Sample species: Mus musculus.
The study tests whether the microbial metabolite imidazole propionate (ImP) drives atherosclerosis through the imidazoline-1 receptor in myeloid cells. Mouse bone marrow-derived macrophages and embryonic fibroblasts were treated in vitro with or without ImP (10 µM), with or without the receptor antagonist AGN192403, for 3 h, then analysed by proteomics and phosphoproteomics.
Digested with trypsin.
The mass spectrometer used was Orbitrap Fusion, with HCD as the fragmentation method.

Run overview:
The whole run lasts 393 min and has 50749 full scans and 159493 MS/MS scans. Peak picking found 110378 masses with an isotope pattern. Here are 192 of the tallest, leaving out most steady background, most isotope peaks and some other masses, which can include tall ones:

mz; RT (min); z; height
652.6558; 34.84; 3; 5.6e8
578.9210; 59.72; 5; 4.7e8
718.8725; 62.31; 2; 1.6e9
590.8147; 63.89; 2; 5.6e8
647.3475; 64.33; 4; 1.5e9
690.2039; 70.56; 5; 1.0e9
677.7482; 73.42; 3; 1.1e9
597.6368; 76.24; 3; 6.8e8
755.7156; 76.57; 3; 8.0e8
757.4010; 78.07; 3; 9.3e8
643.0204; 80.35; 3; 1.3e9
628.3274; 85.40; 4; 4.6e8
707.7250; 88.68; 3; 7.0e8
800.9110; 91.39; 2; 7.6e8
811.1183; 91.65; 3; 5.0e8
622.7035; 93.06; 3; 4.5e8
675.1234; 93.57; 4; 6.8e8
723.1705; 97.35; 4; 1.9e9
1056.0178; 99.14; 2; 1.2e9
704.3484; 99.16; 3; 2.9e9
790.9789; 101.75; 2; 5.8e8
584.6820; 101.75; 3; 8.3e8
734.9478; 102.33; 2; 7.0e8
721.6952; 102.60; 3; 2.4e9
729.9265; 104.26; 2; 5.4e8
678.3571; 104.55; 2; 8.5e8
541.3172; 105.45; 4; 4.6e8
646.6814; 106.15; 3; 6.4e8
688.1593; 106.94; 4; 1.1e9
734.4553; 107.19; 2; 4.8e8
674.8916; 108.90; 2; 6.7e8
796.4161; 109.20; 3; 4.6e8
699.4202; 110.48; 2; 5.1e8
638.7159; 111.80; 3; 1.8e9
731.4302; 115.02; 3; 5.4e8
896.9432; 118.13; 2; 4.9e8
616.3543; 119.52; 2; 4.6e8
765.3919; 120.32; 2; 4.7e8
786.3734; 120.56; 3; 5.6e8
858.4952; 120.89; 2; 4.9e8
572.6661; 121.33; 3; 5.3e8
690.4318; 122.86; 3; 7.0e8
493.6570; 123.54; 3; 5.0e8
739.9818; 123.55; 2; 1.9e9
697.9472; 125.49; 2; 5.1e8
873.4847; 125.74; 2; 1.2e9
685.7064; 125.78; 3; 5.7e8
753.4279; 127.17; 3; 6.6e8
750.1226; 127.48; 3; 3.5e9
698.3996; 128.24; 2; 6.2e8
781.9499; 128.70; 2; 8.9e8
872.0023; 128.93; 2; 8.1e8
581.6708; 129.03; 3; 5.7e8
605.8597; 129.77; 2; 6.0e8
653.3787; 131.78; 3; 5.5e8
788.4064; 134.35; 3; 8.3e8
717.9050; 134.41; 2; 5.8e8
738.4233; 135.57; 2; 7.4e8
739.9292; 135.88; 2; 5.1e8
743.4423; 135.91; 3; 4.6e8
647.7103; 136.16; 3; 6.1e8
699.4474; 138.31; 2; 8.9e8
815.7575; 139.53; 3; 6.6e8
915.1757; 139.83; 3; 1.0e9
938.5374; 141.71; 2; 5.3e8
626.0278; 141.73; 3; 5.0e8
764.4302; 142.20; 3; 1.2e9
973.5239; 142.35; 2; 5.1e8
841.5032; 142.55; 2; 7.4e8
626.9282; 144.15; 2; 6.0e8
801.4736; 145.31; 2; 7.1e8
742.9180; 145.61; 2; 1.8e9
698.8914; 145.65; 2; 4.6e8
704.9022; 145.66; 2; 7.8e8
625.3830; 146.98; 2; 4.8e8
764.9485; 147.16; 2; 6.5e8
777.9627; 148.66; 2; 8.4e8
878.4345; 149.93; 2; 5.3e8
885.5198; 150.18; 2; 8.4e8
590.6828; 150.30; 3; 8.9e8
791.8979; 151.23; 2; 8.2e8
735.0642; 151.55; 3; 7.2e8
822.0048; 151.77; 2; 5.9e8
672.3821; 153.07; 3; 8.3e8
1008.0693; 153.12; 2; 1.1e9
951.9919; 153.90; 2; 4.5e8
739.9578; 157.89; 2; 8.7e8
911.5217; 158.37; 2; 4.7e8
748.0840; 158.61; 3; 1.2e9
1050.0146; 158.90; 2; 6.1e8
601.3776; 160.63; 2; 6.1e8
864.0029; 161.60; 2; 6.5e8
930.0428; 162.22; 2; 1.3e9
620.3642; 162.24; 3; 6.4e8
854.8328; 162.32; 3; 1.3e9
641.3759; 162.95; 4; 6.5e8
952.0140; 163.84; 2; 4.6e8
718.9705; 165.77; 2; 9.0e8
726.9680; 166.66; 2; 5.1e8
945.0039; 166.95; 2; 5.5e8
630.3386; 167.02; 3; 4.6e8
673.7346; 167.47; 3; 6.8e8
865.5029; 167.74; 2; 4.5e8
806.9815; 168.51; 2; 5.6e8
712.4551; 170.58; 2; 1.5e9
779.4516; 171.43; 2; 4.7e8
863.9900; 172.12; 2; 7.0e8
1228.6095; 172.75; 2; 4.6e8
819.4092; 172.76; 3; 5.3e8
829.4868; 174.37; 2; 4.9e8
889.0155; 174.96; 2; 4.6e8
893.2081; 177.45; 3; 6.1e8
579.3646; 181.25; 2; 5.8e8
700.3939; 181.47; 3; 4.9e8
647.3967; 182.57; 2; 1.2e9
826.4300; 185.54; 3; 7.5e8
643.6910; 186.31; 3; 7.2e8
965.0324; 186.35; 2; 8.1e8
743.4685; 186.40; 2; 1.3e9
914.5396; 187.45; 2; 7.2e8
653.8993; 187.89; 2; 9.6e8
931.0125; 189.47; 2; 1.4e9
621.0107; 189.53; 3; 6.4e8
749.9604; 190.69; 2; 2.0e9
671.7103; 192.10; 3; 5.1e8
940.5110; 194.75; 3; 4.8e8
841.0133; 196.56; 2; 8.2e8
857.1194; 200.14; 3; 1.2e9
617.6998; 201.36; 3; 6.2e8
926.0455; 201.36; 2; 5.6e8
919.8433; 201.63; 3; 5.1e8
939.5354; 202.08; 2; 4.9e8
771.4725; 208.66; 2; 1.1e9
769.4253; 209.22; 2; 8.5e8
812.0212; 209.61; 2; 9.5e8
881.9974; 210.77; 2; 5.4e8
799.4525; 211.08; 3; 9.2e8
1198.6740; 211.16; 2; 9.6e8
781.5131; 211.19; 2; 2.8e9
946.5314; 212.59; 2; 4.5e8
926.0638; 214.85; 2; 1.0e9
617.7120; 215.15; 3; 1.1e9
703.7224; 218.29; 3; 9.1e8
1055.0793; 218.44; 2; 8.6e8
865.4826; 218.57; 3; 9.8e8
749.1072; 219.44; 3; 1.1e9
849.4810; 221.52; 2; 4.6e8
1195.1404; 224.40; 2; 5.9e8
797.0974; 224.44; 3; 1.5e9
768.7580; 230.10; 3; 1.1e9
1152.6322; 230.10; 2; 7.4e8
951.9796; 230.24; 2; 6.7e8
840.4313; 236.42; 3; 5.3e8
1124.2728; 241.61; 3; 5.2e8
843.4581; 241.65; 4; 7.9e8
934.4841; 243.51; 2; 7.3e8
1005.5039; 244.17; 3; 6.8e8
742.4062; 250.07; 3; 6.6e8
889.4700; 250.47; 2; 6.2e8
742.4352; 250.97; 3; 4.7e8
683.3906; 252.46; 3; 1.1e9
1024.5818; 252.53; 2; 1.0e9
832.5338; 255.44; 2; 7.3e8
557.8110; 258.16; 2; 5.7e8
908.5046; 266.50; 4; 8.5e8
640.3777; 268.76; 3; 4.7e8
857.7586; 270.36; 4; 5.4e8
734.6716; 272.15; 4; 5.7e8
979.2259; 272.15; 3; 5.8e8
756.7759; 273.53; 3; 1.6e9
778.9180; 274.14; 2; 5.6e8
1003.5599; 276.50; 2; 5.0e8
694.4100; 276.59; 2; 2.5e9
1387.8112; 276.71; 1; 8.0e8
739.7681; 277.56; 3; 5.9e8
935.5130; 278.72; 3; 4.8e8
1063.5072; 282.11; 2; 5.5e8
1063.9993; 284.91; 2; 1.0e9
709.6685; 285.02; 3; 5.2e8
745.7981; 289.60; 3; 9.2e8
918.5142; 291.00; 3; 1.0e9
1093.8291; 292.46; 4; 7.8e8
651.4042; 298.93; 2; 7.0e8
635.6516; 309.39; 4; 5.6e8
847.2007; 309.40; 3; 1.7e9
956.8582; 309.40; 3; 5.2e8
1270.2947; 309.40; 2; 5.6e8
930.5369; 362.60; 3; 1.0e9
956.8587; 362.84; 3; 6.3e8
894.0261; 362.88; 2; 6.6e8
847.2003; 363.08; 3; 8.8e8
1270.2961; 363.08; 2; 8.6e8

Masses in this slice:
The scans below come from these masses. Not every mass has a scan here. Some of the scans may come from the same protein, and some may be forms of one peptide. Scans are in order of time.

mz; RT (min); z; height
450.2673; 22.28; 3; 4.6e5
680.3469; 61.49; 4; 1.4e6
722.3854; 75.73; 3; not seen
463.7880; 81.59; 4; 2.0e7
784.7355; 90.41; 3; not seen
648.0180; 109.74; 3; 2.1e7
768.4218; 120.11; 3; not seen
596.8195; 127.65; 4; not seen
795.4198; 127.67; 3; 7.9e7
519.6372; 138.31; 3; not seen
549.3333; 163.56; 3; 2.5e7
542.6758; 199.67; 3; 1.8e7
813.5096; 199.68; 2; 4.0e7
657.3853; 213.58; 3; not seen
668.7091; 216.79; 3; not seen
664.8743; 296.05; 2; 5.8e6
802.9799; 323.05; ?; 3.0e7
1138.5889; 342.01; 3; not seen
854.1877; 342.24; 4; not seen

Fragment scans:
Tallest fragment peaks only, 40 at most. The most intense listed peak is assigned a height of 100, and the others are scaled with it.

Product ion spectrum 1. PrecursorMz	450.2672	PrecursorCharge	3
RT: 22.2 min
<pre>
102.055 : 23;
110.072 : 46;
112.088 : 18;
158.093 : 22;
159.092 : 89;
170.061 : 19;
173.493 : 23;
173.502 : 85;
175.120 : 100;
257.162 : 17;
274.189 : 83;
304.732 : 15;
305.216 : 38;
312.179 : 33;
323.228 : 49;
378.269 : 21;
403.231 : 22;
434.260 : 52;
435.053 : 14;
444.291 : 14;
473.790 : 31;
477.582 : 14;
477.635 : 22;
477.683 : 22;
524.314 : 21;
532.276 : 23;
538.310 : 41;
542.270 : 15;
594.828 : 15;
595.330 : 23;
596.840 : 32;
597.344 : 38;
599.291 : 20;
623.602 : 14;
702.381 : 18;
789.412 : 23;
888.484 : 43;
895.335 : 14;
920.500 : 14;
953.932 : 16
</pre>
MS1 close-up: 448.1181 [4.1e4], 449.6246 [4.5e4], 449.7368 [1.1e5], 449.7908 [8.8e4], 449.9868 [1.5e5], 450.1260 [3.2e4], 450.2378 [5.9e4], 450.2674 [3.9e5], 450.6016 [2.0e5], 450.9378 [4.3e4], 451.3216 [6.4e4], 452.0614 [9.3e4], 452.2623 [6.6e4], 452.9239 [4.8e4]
First choice: (tmtpro)-RVSAVEEVR (secure, 99%)
Protein: ADP-ribosylation factor-binding protein GGA2 (Gga2, Q6P5E6)
Fragment matches: 175.12 y1; 274.19 y2; 403.23 y3; 532.28 y4; 702.38 y6; 789.41 y7; 888.48 y8; 473.79 b6²⁺; 538.31 b7²⁺; 158.09 y1-NH3; 257.16 y2-NH3; 102.06 immonium E; 112.09 immonium R-NH3; 305.22 tag ion

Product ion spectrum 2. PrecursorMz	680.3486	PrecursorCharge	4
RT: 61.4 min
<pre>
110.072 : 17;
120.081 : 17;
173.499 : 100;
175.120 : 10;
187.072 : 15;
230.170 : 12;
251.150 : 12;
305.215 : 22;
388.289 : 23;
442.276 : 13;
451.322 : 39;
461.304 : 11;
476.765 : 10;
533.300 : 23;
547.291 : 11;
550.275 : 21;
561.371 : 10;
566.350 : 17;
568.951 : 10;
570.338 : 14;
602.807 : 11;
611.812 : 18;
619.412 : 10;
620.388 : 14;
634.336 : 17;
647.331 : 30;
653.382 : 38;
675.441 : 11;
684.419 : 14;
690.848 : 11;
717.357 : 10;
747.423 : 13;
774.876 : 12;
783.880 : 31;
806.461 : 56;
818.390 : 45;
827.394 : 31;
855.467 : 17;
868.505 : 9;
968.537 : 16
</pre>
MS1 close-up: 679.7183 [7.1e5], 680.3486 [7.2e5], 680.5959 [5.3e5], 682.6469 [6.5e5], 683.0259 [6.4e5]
First choice: (tmtpro)-HDAGGIHTEASADSPPAFSDK(tmtpro) (secure, 99%)
Protein: Tyrosine-protein phosphatase non-receptor type 12 (Ptpn12, P35831)
Fragment matches: 451.32 y1; 566.35 y2; 653.38 y3; 968.54 y6; 533.30 y7²⁺; 634.34 y9²⁺; 442.28 b1; 855.47 b6; 547.29 b8²⁺; 611.81 b9²⁺; 647.33 b10²⁺; 690.85 b11²⁺; 783.88 b13²⁺; 827.39 b14²⁺; 602.81 b9-H2O²⁺; 717.36 b12-H2O²⁺; 774.88 b13-H2O²⁺; 818.39 b14-H2O²⁺; 187.07 int. DA; 251.15 int. IH; 110.07 immonium H; 120.08 immonium F; 305.22 tag ion

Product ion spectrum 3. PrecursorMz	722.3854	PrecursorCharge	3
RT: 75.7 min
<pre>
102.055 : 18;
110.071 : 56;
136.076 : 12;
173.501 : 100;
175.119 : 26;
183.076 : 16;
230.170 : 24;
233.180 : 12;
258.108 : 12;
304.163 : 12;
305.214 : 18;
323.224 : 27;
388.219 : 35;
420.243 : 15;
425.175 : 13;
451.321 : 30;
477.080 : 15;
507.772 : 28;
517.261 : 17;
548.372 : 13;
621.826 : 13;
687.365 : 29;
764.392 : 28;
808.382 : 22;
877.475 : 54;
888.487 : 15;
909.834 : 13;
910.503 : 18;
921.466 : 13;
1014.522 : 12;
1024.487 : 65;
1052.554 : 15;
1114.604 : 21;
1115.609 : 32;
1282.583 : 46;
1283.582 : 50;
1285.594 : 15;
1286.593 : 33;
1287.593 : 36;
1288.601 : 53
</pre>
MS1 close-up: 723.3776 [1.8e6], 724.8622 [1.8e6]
First choice: (tmtpro)-MQEALHVESEQQK(tmtpro) (secure, 99%)
Protein: Centromere-associated protein E (Cenpe, Q6RT24)
Fragment matches: 451.32 y1; 1052.55 y6; 764.39 b4; 877.48 b5; 507.77 b6²⁺; 621.83 b8²⁺; 102.06 immonium E; 110.07 immonium H; 305.21 tag ion

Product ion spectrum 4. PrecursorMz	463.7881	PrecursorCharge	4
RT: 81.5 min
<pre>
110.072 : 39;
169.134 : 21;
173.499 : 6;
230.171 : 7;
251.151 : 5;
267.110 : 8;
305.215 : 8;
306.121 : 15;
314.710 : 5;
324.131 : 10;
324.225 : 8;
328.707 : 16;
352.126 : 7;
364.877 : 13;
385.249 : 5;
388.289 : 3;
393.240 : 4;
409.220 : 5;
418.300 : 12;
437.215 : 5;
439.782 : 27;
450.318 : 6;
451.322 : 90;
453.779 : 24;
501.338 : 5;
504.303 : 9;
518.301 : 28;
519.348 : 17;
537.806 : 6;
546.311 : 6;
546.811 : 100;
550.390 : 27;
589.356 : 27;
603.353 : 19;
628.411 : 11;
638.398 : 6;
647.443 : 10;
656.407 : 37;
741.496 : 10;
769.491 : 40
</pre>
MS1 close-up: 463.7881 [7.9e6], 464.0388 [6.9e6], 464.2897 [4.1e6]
First choice: (tmtpro)-LTHLHEGLPVK(tmtpro) (secure, 99%)
Protein: Procollagen-lysine,2-oxoglutarate 5-dioxygenase 2 (Plod2, Q9R0B9)
Fragment matches: 451.32 y1; 550.39 y2; 647.44 y3; 324.23 y3²⁺; 418.30 b1; 519.35 b2; 656.41 b3; 328.71 b3²⁺; 769.49 b4; 385.25 b4²⁺; 453.78 b5²⁺; 518.30 b6²⁺; 546.81 b7²⁺; 364.88 b7³⁺; 603.35 b8²⁺; 501.34 b2-H2O; 638.40 b3-H2O; 537.81 b7-H2O²⁺; 628.41 a3; 741.50 a4; 251.15 int. HL; 267.11 int. HE; 306.12 int. HEG-H2O; 324.13 int. HEG; 437.22 int. LHEG; 110.07 immonium H; 305.22 tag ion

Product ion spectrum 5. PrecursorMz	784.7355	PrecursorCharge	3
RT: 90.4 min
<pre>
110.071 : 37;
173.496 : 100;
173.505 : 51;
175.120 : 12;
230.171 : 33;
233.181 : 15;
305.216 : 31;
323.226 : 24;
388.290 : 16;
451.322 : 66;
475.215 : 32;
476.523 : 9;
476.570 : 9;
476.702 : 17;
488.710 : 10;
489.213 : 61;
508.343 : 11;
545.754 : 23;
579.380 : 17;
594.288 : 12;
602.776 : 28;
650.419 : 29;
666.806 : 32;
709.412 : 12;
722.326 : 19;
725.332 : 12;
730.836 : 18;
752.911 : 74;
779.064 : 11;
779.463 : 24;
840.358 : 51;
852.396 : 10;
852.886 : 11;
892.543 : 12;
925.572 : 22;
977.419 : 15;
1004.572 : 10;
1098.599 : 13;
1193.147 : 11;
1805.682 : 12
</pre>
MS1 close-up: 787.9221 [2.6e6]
First choice: (tmtpro)-C(cam)EMDHLNQQLEAQK(tmtpro) (secure, 99%)
Protein: Centromere-associated protein E (Cenpe, Q6RT24)
Fragment matches: 451.32 y1; 579.38 y2; 650.42 y3; 779.46 y4; 892.54 y5; 594.29 b2; 725.33 b3; 840.36 b4; 977.42 b5; 489.21 b5²⁺; 545.75 b6²⁺; 602.78 b7²⁺; 666.81 b8²⁺; 730.84 b9²⁺; 722.33 b9-NH3²⁺; 779.06 prec-NH3³⁺; 110.07 immonium H; 305.22 tag ion

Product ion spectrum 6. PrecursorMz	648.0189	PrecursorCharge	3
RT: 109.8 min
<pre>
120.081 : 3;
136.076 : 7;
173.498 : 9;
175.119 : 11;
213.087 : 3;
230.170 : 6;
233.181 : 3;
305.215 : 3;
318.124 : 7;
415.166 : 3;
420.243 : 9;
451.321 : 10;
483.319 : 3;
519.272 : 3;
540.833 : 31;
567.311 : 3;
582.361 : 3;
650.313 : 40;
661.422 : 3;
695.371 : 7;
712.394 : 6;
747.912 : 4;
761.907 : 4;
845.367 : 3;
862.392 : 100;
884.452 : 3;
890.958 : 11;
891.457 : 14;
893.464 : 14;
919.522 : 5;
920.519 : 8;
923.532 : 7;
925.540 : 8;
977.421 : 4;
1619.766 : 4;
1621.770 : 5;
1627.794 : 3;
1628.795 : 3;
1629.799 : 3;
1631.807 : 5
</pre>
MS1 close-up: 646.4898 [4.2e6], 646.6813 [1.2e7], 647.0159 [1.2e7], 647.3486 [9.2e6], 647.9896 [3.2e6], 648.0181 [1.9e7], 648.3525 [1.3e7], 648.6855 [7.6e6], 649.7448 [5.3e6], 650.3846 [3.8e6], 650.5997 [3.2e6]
First choice: (tmtpro)-DK(tmtpro)LDPDMALC(cam)R (secure, 99%)
Protein: Procollagen-lysine,2-oxoglutarate 5-dioxygenase 2 (Plod2, Q9R0B9)
Fragment matches: 175.12 y1; 519.27 y4; 650.31 y5; 862.39 y7; 977.42 y8; 761.91 y10²⁺; 420.24 b1; 483.32 b3²⁺; 540.83 b4²⁺; 712.39 b7²⁺; 747.91 b8²⁺; 318.12 y2-NH3; 845.37 y7-NH3; 213.09 int. DP; 415.17 int. PDMA; 661.42 int. K(tmtpro)LD; 305.22 tag ion

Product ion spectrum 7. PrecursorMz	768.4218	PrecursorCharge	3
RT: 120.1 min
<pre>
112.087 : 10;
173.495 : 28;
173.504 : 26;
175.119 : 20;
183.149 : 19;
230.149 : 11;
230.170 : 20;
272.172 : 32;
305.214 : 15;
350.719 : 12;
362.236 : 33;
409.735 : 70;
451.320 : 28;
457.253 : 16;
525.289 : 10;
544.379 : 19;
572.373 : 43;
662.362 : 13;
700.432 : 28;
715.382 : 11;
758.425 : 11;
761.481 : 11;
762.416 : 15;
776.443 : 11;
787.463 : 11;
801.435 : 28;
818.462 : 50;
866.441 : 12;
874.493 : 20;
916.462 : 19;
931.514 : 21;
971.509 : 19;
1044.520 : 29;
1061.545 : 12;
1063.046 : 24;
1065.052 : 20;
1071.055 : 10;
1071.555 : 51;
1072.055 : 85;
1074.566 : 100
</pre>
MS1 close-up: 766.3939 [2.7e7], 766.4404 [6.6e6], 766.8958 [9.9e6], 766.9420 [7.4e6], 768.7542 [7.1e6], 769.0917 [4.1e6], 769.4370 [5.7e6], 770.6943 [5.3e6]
First choice: (tmtpro)-GPIQSSGPTIQDYLNRPR (secure, 99%)
Protein: Protein FAM133B (Fam133b, Q9CVI2)
Fragment matches: 175.12 y1; 272.17 y2; 818.46 y6; 409.74 y6²⁺; 1061.55 y8; 715.38 y12²⁺; 866.44 y15²⁺; 971.51 y17²⁺; 362.24 b1; 572.37 b3; 700.43 b4; 787.46 b5; 874.49 b6; 931.51 b7; 525.29 y4-NH3; 801.44 y6-NH3; 916.46 y7-NH3; 1044.52 y8-NH3; 544.38 a3; 762.42 prec-H2O³⁺; 112.09 immonium R-NH3; 305.21 tag ion

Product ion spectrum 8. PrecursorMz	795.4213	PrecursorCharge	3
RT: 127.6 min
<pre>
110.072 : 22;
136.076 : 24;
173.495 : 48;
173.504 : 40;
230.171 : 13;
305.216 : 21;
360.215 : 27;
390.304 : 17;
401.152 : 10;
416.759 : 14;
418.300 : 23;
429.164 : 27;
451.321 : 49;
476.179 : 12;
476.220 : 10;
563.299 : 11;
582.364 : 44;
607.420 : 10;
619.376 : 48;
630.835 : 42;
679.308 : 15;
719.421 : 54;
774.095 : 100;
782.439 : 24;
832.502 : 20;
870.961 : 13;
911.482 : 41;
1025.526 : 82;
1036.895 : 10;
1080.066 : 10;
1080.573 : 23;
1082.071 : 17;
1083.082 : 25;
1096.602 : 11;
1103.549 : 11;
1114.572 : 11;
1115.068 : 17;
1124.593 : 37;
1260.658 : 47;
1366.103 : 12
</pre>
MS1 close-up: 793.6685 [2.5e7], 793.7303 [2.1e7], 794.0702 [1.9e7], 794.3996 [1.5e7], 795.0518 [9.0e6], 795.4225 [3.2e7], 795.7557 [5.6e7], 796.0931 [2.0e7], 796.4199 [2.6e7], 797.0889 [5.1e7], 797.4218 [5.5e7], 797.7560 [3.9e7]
First choice: (tmtpro)-ISGGYENVPTDDIHMK(tmtpro) (secure, 99%)
Protein: Procollagen-lysine,2-oxoglutarate 5-dioxygenase 2 (Plod2, Q9R0B9)
Fragment matches: 451.32 y1; 582.36 y2; 719.42 y3; 360.22 y3²⁺; 832.50 y4; 416.76 y4²⁺; 1260.66 y8; 630.84 y8²⁺; 418.30 b1; 619.38 b4; 782.44 b5; 911.48 b6; 1025.53 b7; 1124.59 b8; 390.30 a1; 1096.60 a8; 429.16 int. PTDD; 679.31 int. PTDDIH; 110.07 immonium H; 136.08 immonium Y; 305.22 tag ion

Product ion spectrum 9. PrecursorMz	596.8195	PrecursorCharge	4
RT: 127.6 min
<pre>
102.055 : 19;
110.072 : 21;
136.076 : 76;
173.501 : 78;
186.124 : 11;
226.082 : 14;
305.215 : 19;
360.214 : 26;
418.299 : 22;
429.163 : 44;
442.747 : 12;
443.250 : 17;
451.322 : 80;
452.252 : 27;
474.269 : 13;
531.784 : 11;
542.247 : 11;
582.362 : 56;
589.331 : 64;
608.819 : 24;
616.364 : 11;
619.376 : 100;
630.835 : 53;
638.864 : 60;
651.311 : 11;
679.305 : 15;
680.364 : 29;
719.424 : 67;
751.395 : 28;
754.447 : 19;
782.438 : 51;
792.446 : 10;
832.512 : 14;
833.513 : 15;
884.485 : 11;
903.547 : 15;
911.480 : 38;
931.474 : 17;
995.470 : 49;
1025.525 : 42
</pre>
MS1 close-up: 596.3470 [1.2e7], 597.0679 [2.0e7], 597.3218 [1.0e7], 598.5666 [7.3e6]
Same neutral mass as scan 8, at another charge and at about the same time. Recurring here: scan 8's b6, b7, y1, y2, y3, y3²⁺, y4 and y8²⁺.
First choice: (tmtpro)-ISGGYENVPTDDIHMK(tmtpro) (probable, 90%)
Protein: Procollagen-lysine,2-oxoglutarate 5-dioxygenase 2 (Plod2, Q9R0B9)
Fragment matches: 451.32 y1; 582.36 y2; 719.42 y3; 360.21 y3²⁺; 832.51 y4; 474.27 y5²⁺; 531.78 y6²⁺; 630.84 y8²⁺; 680.36 y9²⁺; 418.30 b1; 619.38 b4; 782.44 b5; 911.48 b6; 1025.53 b7; 754.45 a5; 429.16 int. PTDD; 542.25 int. PTDDI; 679.31 int. PTDDIH; 102.06 immonium E; 110.07 immonium H; 136.08 immonium Y; 305.22 tag ion; 833.51 y4 iso1

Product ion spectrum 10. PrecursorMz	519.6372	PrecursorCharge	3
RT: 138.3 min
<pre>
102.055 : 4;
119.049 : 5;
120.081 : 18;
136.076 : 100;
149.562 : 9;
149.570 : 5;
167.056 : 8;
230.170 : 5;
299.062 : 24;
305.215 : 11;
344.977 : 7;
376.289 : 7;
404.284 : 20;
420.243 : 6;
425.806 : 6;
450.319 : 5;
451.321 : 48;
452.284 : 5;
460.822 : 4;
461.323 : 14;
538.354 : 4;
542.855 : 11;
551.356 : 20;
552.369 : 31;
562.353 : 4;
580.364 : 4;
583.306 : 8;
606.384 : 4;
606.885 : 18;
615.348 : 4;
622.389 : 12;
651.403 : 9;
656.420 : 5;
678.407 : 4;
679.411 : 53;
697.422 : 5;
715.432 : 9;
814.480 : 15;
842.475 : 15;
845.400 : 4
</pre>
First choice: (tmtpro)-VFAGYYTK(tmtpro) (secure, 99%)
Protein: Procollagen-lysine,2-oxoglutarate 5-dioxygenase 2 (Plod2, Q9R0B9)
Fragment matches: 451.32 y1; 552.37 y2; 715.43 y3; 404.28 b1; 551.36 b2; 622.39 b3; 679.41 b4; 842.48 b5; 697.42 y3-H2O; 376.29 a1; 814.48 a5; 120.08 immonium F; 136.08 immonium Y; 305.22 tag ion

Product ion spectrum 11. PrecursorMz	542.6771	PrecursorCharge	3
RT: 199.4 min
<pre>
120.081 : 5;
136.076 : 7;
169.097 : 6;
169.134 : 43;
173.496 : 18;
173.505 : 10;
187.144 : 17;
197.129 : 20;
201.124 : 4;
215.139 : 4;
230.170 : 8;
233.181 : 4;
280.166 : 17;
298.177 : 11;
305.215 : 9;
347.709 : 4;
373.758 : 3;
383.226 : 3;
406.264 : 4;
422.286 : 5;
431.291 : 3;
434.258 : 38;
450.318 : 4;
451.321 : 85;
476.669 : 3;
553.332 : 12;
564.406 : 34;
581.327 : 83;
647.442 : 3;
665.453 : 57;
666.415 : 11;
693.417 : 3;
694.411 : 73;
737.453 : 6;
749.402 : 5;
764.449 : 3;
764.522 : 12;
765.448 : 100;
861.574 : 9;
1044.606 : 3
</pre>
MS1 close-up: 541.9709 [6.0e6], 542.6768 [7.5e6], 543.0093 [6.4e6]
First choice: (tmtpro)-EFIAPVTLK(tmtpro) (secure, 99%)
Protein: Procollagen-lysine,2-oxoglutarate 5-dioxygenase 2 (Plod2, Q9R0B9)
Fragment matches: 451.32 y1; 564.41 y2; 665.45 y3; 764.52 y4; 861.57 y5; 431.29 y5²⁺; 434.26 b1; 581.33 b2; 694.41 b3; 765.45 b4; 647.44 y3-H2O; 373.76 y4-H2O²⁺; 422.29 y5-H2O²⁺; 1044.61 b7-H2O; 406.26 a1; 553.33 a2; 666.42 a3; 737.45 a4; 169.10 int. AP; 169.13 int. PV-CO; 187.14 int. TL-CO; 197.13 int. PV; 201.12 int. VT; 215.14 int. TL; 280.17 int. PVT-H2O; 298.18 int. PVT; 120.08 immonium F; 305.22 tag ion

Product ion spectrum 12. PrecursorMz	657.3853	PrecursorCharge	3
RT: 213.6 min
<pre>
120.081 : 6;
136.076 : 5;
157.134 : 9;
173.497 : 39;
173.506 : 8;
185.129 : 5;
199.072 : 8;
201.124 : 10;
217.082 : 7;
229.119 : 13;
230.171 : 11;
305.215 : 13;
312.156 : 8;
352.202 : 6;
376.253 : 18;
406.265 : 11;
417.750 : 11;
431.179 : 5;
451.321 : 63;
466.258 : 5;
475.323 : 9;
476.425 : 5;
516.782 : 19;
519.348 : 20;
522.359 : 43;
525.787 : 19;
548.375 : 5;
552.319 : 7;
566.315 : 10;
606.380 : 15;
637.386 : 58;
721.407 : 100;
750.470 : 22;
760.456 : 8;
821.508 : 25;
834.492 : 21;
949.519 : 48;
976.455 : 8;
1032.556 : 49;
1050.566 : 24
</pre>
First choice: (tmtpro)-TLSDLDTVALDAK(tmtpro) (probable, 90%)
Protein: Centromere-associated protein E (Cenpe, Q6RT24)
Fragment matches: 451.32 y1; 522.36 y2; 637.39 y3; 750.47 y4; 821.51 y5; 406.27 b1; 519.35 b2; 606.38 b3; 721.41 b4; 834.49 b5; 949.52 b6; 1050.57 b7; 1032.56 b7-H2O; 157.13 int. AL-CO; 185.13 int. AL; 199.07 int. DT-H2O; 201.12 int. LS; 217.08 int. DT; 229.12 int. DL; 431.18 int. SDLD; 305.22 tag ion

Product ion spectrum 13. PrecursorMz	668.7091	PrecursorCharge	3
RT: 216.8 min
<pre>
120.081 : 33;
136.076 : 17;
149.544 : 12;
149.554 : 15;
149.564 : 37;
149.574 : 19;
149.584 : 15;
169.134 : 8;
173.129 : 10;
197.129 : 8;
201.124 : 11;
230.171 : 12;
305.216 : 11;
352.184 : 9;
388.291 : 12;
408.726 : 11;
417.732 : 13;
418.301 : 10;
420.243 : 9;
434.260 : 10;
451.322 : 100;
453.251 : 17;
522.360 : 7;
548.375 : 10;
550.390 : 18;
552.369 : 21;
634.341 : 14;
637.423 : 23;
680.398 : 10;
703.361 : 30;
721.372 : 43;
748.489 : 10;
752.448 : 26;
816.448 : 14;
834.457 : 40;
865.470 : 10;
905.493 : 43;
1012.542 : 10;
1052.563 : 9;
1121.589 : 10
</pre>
First choice: (tmtpro)-EAESLAFSLDSVK(tmtpro) (secure, 99%)
Protein: Centromere-associated protein E (Cenpe, Q6RT24)
Fragment matches: 451.32 y1; 550.39 y2; 637.42 y3; 752.45 y4; 434.26 b1; 634.34 b3; 721.37 b4; 834.46 b5; 905.49 b6; 1052.56 b7; 703.36 b4-H2O; 816.45 b5-H2O; 1121.59 b8-H2O; 173.13 int. SL-CO; 201.12 int. SL; 120.08 immonium F; 305.22 tag ion

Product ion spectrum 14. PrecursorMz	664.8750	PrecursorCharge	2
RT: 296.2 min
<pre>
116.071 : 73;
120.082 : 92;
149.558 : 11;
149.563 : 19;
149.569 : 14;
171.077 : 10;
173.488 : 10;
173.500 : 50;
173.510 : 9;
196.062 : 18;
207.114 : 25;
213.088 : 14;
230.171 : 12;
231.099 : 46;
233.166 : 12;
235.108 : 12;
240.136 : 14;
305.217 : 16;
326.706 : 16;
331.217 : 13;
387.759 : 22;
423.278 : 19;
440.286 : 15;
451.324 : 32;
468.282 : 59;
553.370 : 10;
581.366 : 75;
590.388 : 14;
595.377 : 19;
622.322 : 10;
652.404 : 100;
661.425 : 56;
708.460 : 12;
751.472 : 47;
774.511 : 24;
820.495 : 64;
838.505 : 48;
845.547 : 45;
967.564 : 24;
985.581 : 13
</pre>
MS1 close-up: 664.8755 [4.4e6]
First choice: (tmtpro)-YIAVSFIDP (secure, 99%)
Protein: Procollagen-lysine,2-oxoglutarate 5-dioxygenase 2 (Plod2, Q9R0B9)
Fragment matches: 116.07 y1; 231.10 y2; 468.28 b1; 581.37 b2; 652.40 b3; 751.47 b4; 838.51 b5; 985.58 b6; 213.09 y2-H2O; 820.50 b5-H2O; 967.56 b6-H2O; 440.29 a1; 553.37 a2; 207.11 int. SF-CO; 235.11 int. SF; 120.08 immonium F; 305.22 tag ion
Likely also present: (tmtpro)-TALALAIAQELGSK(tmtpro)/3 at m/z 665.41, with 451.32 y1; 590.39 b3; 595.38 y3; 661.43 b4; 708.46 y4; 774.51 b5; 845.55 b6

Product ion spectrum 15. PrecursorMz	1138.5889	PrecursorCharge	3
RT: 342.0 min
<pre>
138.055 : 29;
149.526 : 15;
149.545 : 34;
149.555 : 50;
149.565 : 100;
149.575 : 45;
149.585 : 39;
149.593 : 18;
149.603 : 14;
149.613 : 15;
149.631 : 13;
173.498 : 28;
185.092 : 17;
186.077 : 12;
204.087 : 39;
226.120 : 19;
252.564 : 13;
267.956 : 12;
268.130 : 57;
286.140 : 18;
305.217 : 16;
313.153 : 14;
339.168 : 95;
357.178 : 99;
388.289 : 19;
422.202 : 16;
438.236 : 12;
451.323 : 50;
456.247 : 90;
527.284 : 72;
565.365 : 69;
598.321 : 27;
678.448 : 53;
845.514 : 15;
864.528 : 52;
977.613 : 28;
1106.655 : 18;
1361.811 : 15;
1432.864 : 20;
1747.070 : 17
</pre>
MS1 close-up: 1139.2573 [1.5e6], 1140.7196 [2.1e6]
First choice: (ac)-AATAVAAGTGSPAGTESAEGGPGAAAALELWLNK(tmtpro) (probable, 90%)
Protein: ADP-ribosylation factor-binding protein GGA2 (Gga2, Q6P5E6)
Fragment matches: 451.32 y1; 565.37 y2; 678.45 y3; 864.53 y4; 977.61 y5; 1106.66 y6; 1361.81 y9; 1432.86 y10; 185.09 b2; 286.14 b3; 357.18 b4; 456.25 b5; 527.28 b6; 598.32 b7; 268.13 b3-H2O; 339.17 b4-H2O; 438.24 b5-H2O; 226.12 int. PAG; 313.15 int. GSPA; 305.22 tag ion

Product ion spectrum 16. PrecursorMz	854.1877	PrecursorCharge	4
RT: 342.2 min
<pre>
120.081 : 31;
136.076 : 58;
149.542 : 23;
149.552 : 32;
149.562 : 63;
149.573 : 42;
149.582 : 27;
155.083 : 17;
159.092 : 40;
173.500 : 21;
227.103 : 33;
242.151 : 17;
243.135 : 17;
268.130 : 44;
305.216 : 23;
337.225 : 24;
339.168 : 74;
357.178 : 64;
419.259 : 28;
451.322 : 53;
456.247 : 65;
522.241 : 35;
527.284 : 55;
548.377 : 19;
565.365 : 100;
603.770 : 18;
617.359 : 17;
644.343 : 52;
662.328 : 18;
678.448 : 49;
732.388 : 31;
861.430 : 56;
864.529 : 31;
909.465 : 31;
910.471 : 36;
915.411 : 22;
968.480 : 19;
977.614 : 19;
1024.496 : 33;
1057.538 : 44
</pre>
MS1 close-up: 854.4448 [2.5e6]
The same neutral mass as scan 15, in a different charge state and at about the same time. Shared peaks include that scan's b4, b5, b6, y1, y2, y3, y4 and y5.
First choice: (ac)-AATAVAAGTGSPAGTESAEGGPGAAAALELWLNK(tmtpro) (uncertain, 60%)
Protein: ADP-ribosylation factor-binding protein GGA2 (Gga2, Q6P5E6), if the peptide is right
Fragment matches: 451.32 y1; 565.37 y2; 678.45 y3; 864.53 y4; 977.61 y5; 357.18 b4; 456.25 b5; 527.28 b6; 268.13 b3-H2O; 339.17 b4-H2O; 155.08 int. GP; 242.15 int. AVA; 243.14 int. LE; 159.09 immonium W; 305.22 tag ion

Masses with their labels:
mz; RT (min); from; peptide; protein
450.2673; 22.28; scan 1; (tmtpro)-RVSAVEEVR; Gga2
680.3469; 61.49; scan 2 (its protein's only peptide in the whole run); (tmtpro)-HDAGGIHTEASADSPPAFSDK(tmtpro); Ptpn12 (rests on one peptide)
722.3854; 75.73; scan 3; (tmtpro)-MQEALHVESEQQK(tmtpro); Cenpe
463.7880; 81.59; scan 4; (tmtpro)-LTHLHEGLPVK(tmtpro); Plod2
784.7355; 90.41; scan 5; (tmtpro)-C(cam)EMDHLNQQLEAQK(tmtpro); Cenpe
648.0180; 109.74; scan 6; (tmtpro)-DK(tmtpro)LDPDMALC(cam)R; Plod2
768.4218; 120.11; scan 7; (tmtpro)-GPIQSSGPTIQDYLNRPR; Fam133b
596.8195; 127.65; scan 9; (tmtpro)-ISGGYENVPTDDIHMK(tmtpro); Plod2
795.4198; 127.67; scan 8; (tmtpro)-ISGGYENVPTDDIHMK(tmtpro); Plod2
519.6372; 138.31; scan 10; (tmtpro)-VFAGYYTK(tmtpro); Plod2
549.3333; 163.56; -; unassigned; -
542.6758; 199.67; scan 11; (tmtpro)-EFIAPVTLK(tmtpro); Plod2
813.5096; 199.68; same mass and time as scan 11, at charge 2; (tmtpro)-EFIAPVTLK(tmtpro); Plod2
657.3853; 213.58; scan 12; (tmtpro)-TLSDLDTVALDAK(tmtpro); Cenpe
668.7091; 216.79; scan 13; (tmtpro)-EAESLAFSLDSVK(tmtpro); Cenpe
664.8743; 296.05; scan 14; (tmtpro)-YIAVSFIDP; Plod2
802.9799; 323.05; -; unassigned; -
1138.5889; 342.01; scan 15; (ac)-AATAVAAGTGSPAGTESAEGGPGAAAALELWLNK(tmtpro); Gga2
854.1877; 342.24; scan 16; (ac)-AATAVAAGTGSPAGTESAEGGPGAAAALELWLNK(tmtpro) (uncertain); Gga2, if the peptide is right

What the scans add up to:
- Scans 1 and 15: 2 peptides of ADP-ribosylation factor-binding protein GGA2 (Gga2, Q6P5E6). These scans cover residues 2-35 and 233-241 of its 603 residues. Scan 16 may belong here too.
- Scans 3, 5, 12 and 13: 4 peptides of Centromere-associated protein E (Cenpe, Q6RT24). These scans cover residues 629-641, 853-865, 1499-1511 and 1545-1558 of its 2474 residues.
- Scans 4, 6, 8, 9, 10, 11 and 14: 6 peptides of Procollagen-lysine,2-oxoglutarate 5-dioxygenase 2 (Plod2, Q9R0B9). These scans cover residues 485-495, 599-614, 628-644, 714-724 and 729-737 of its 737 residues.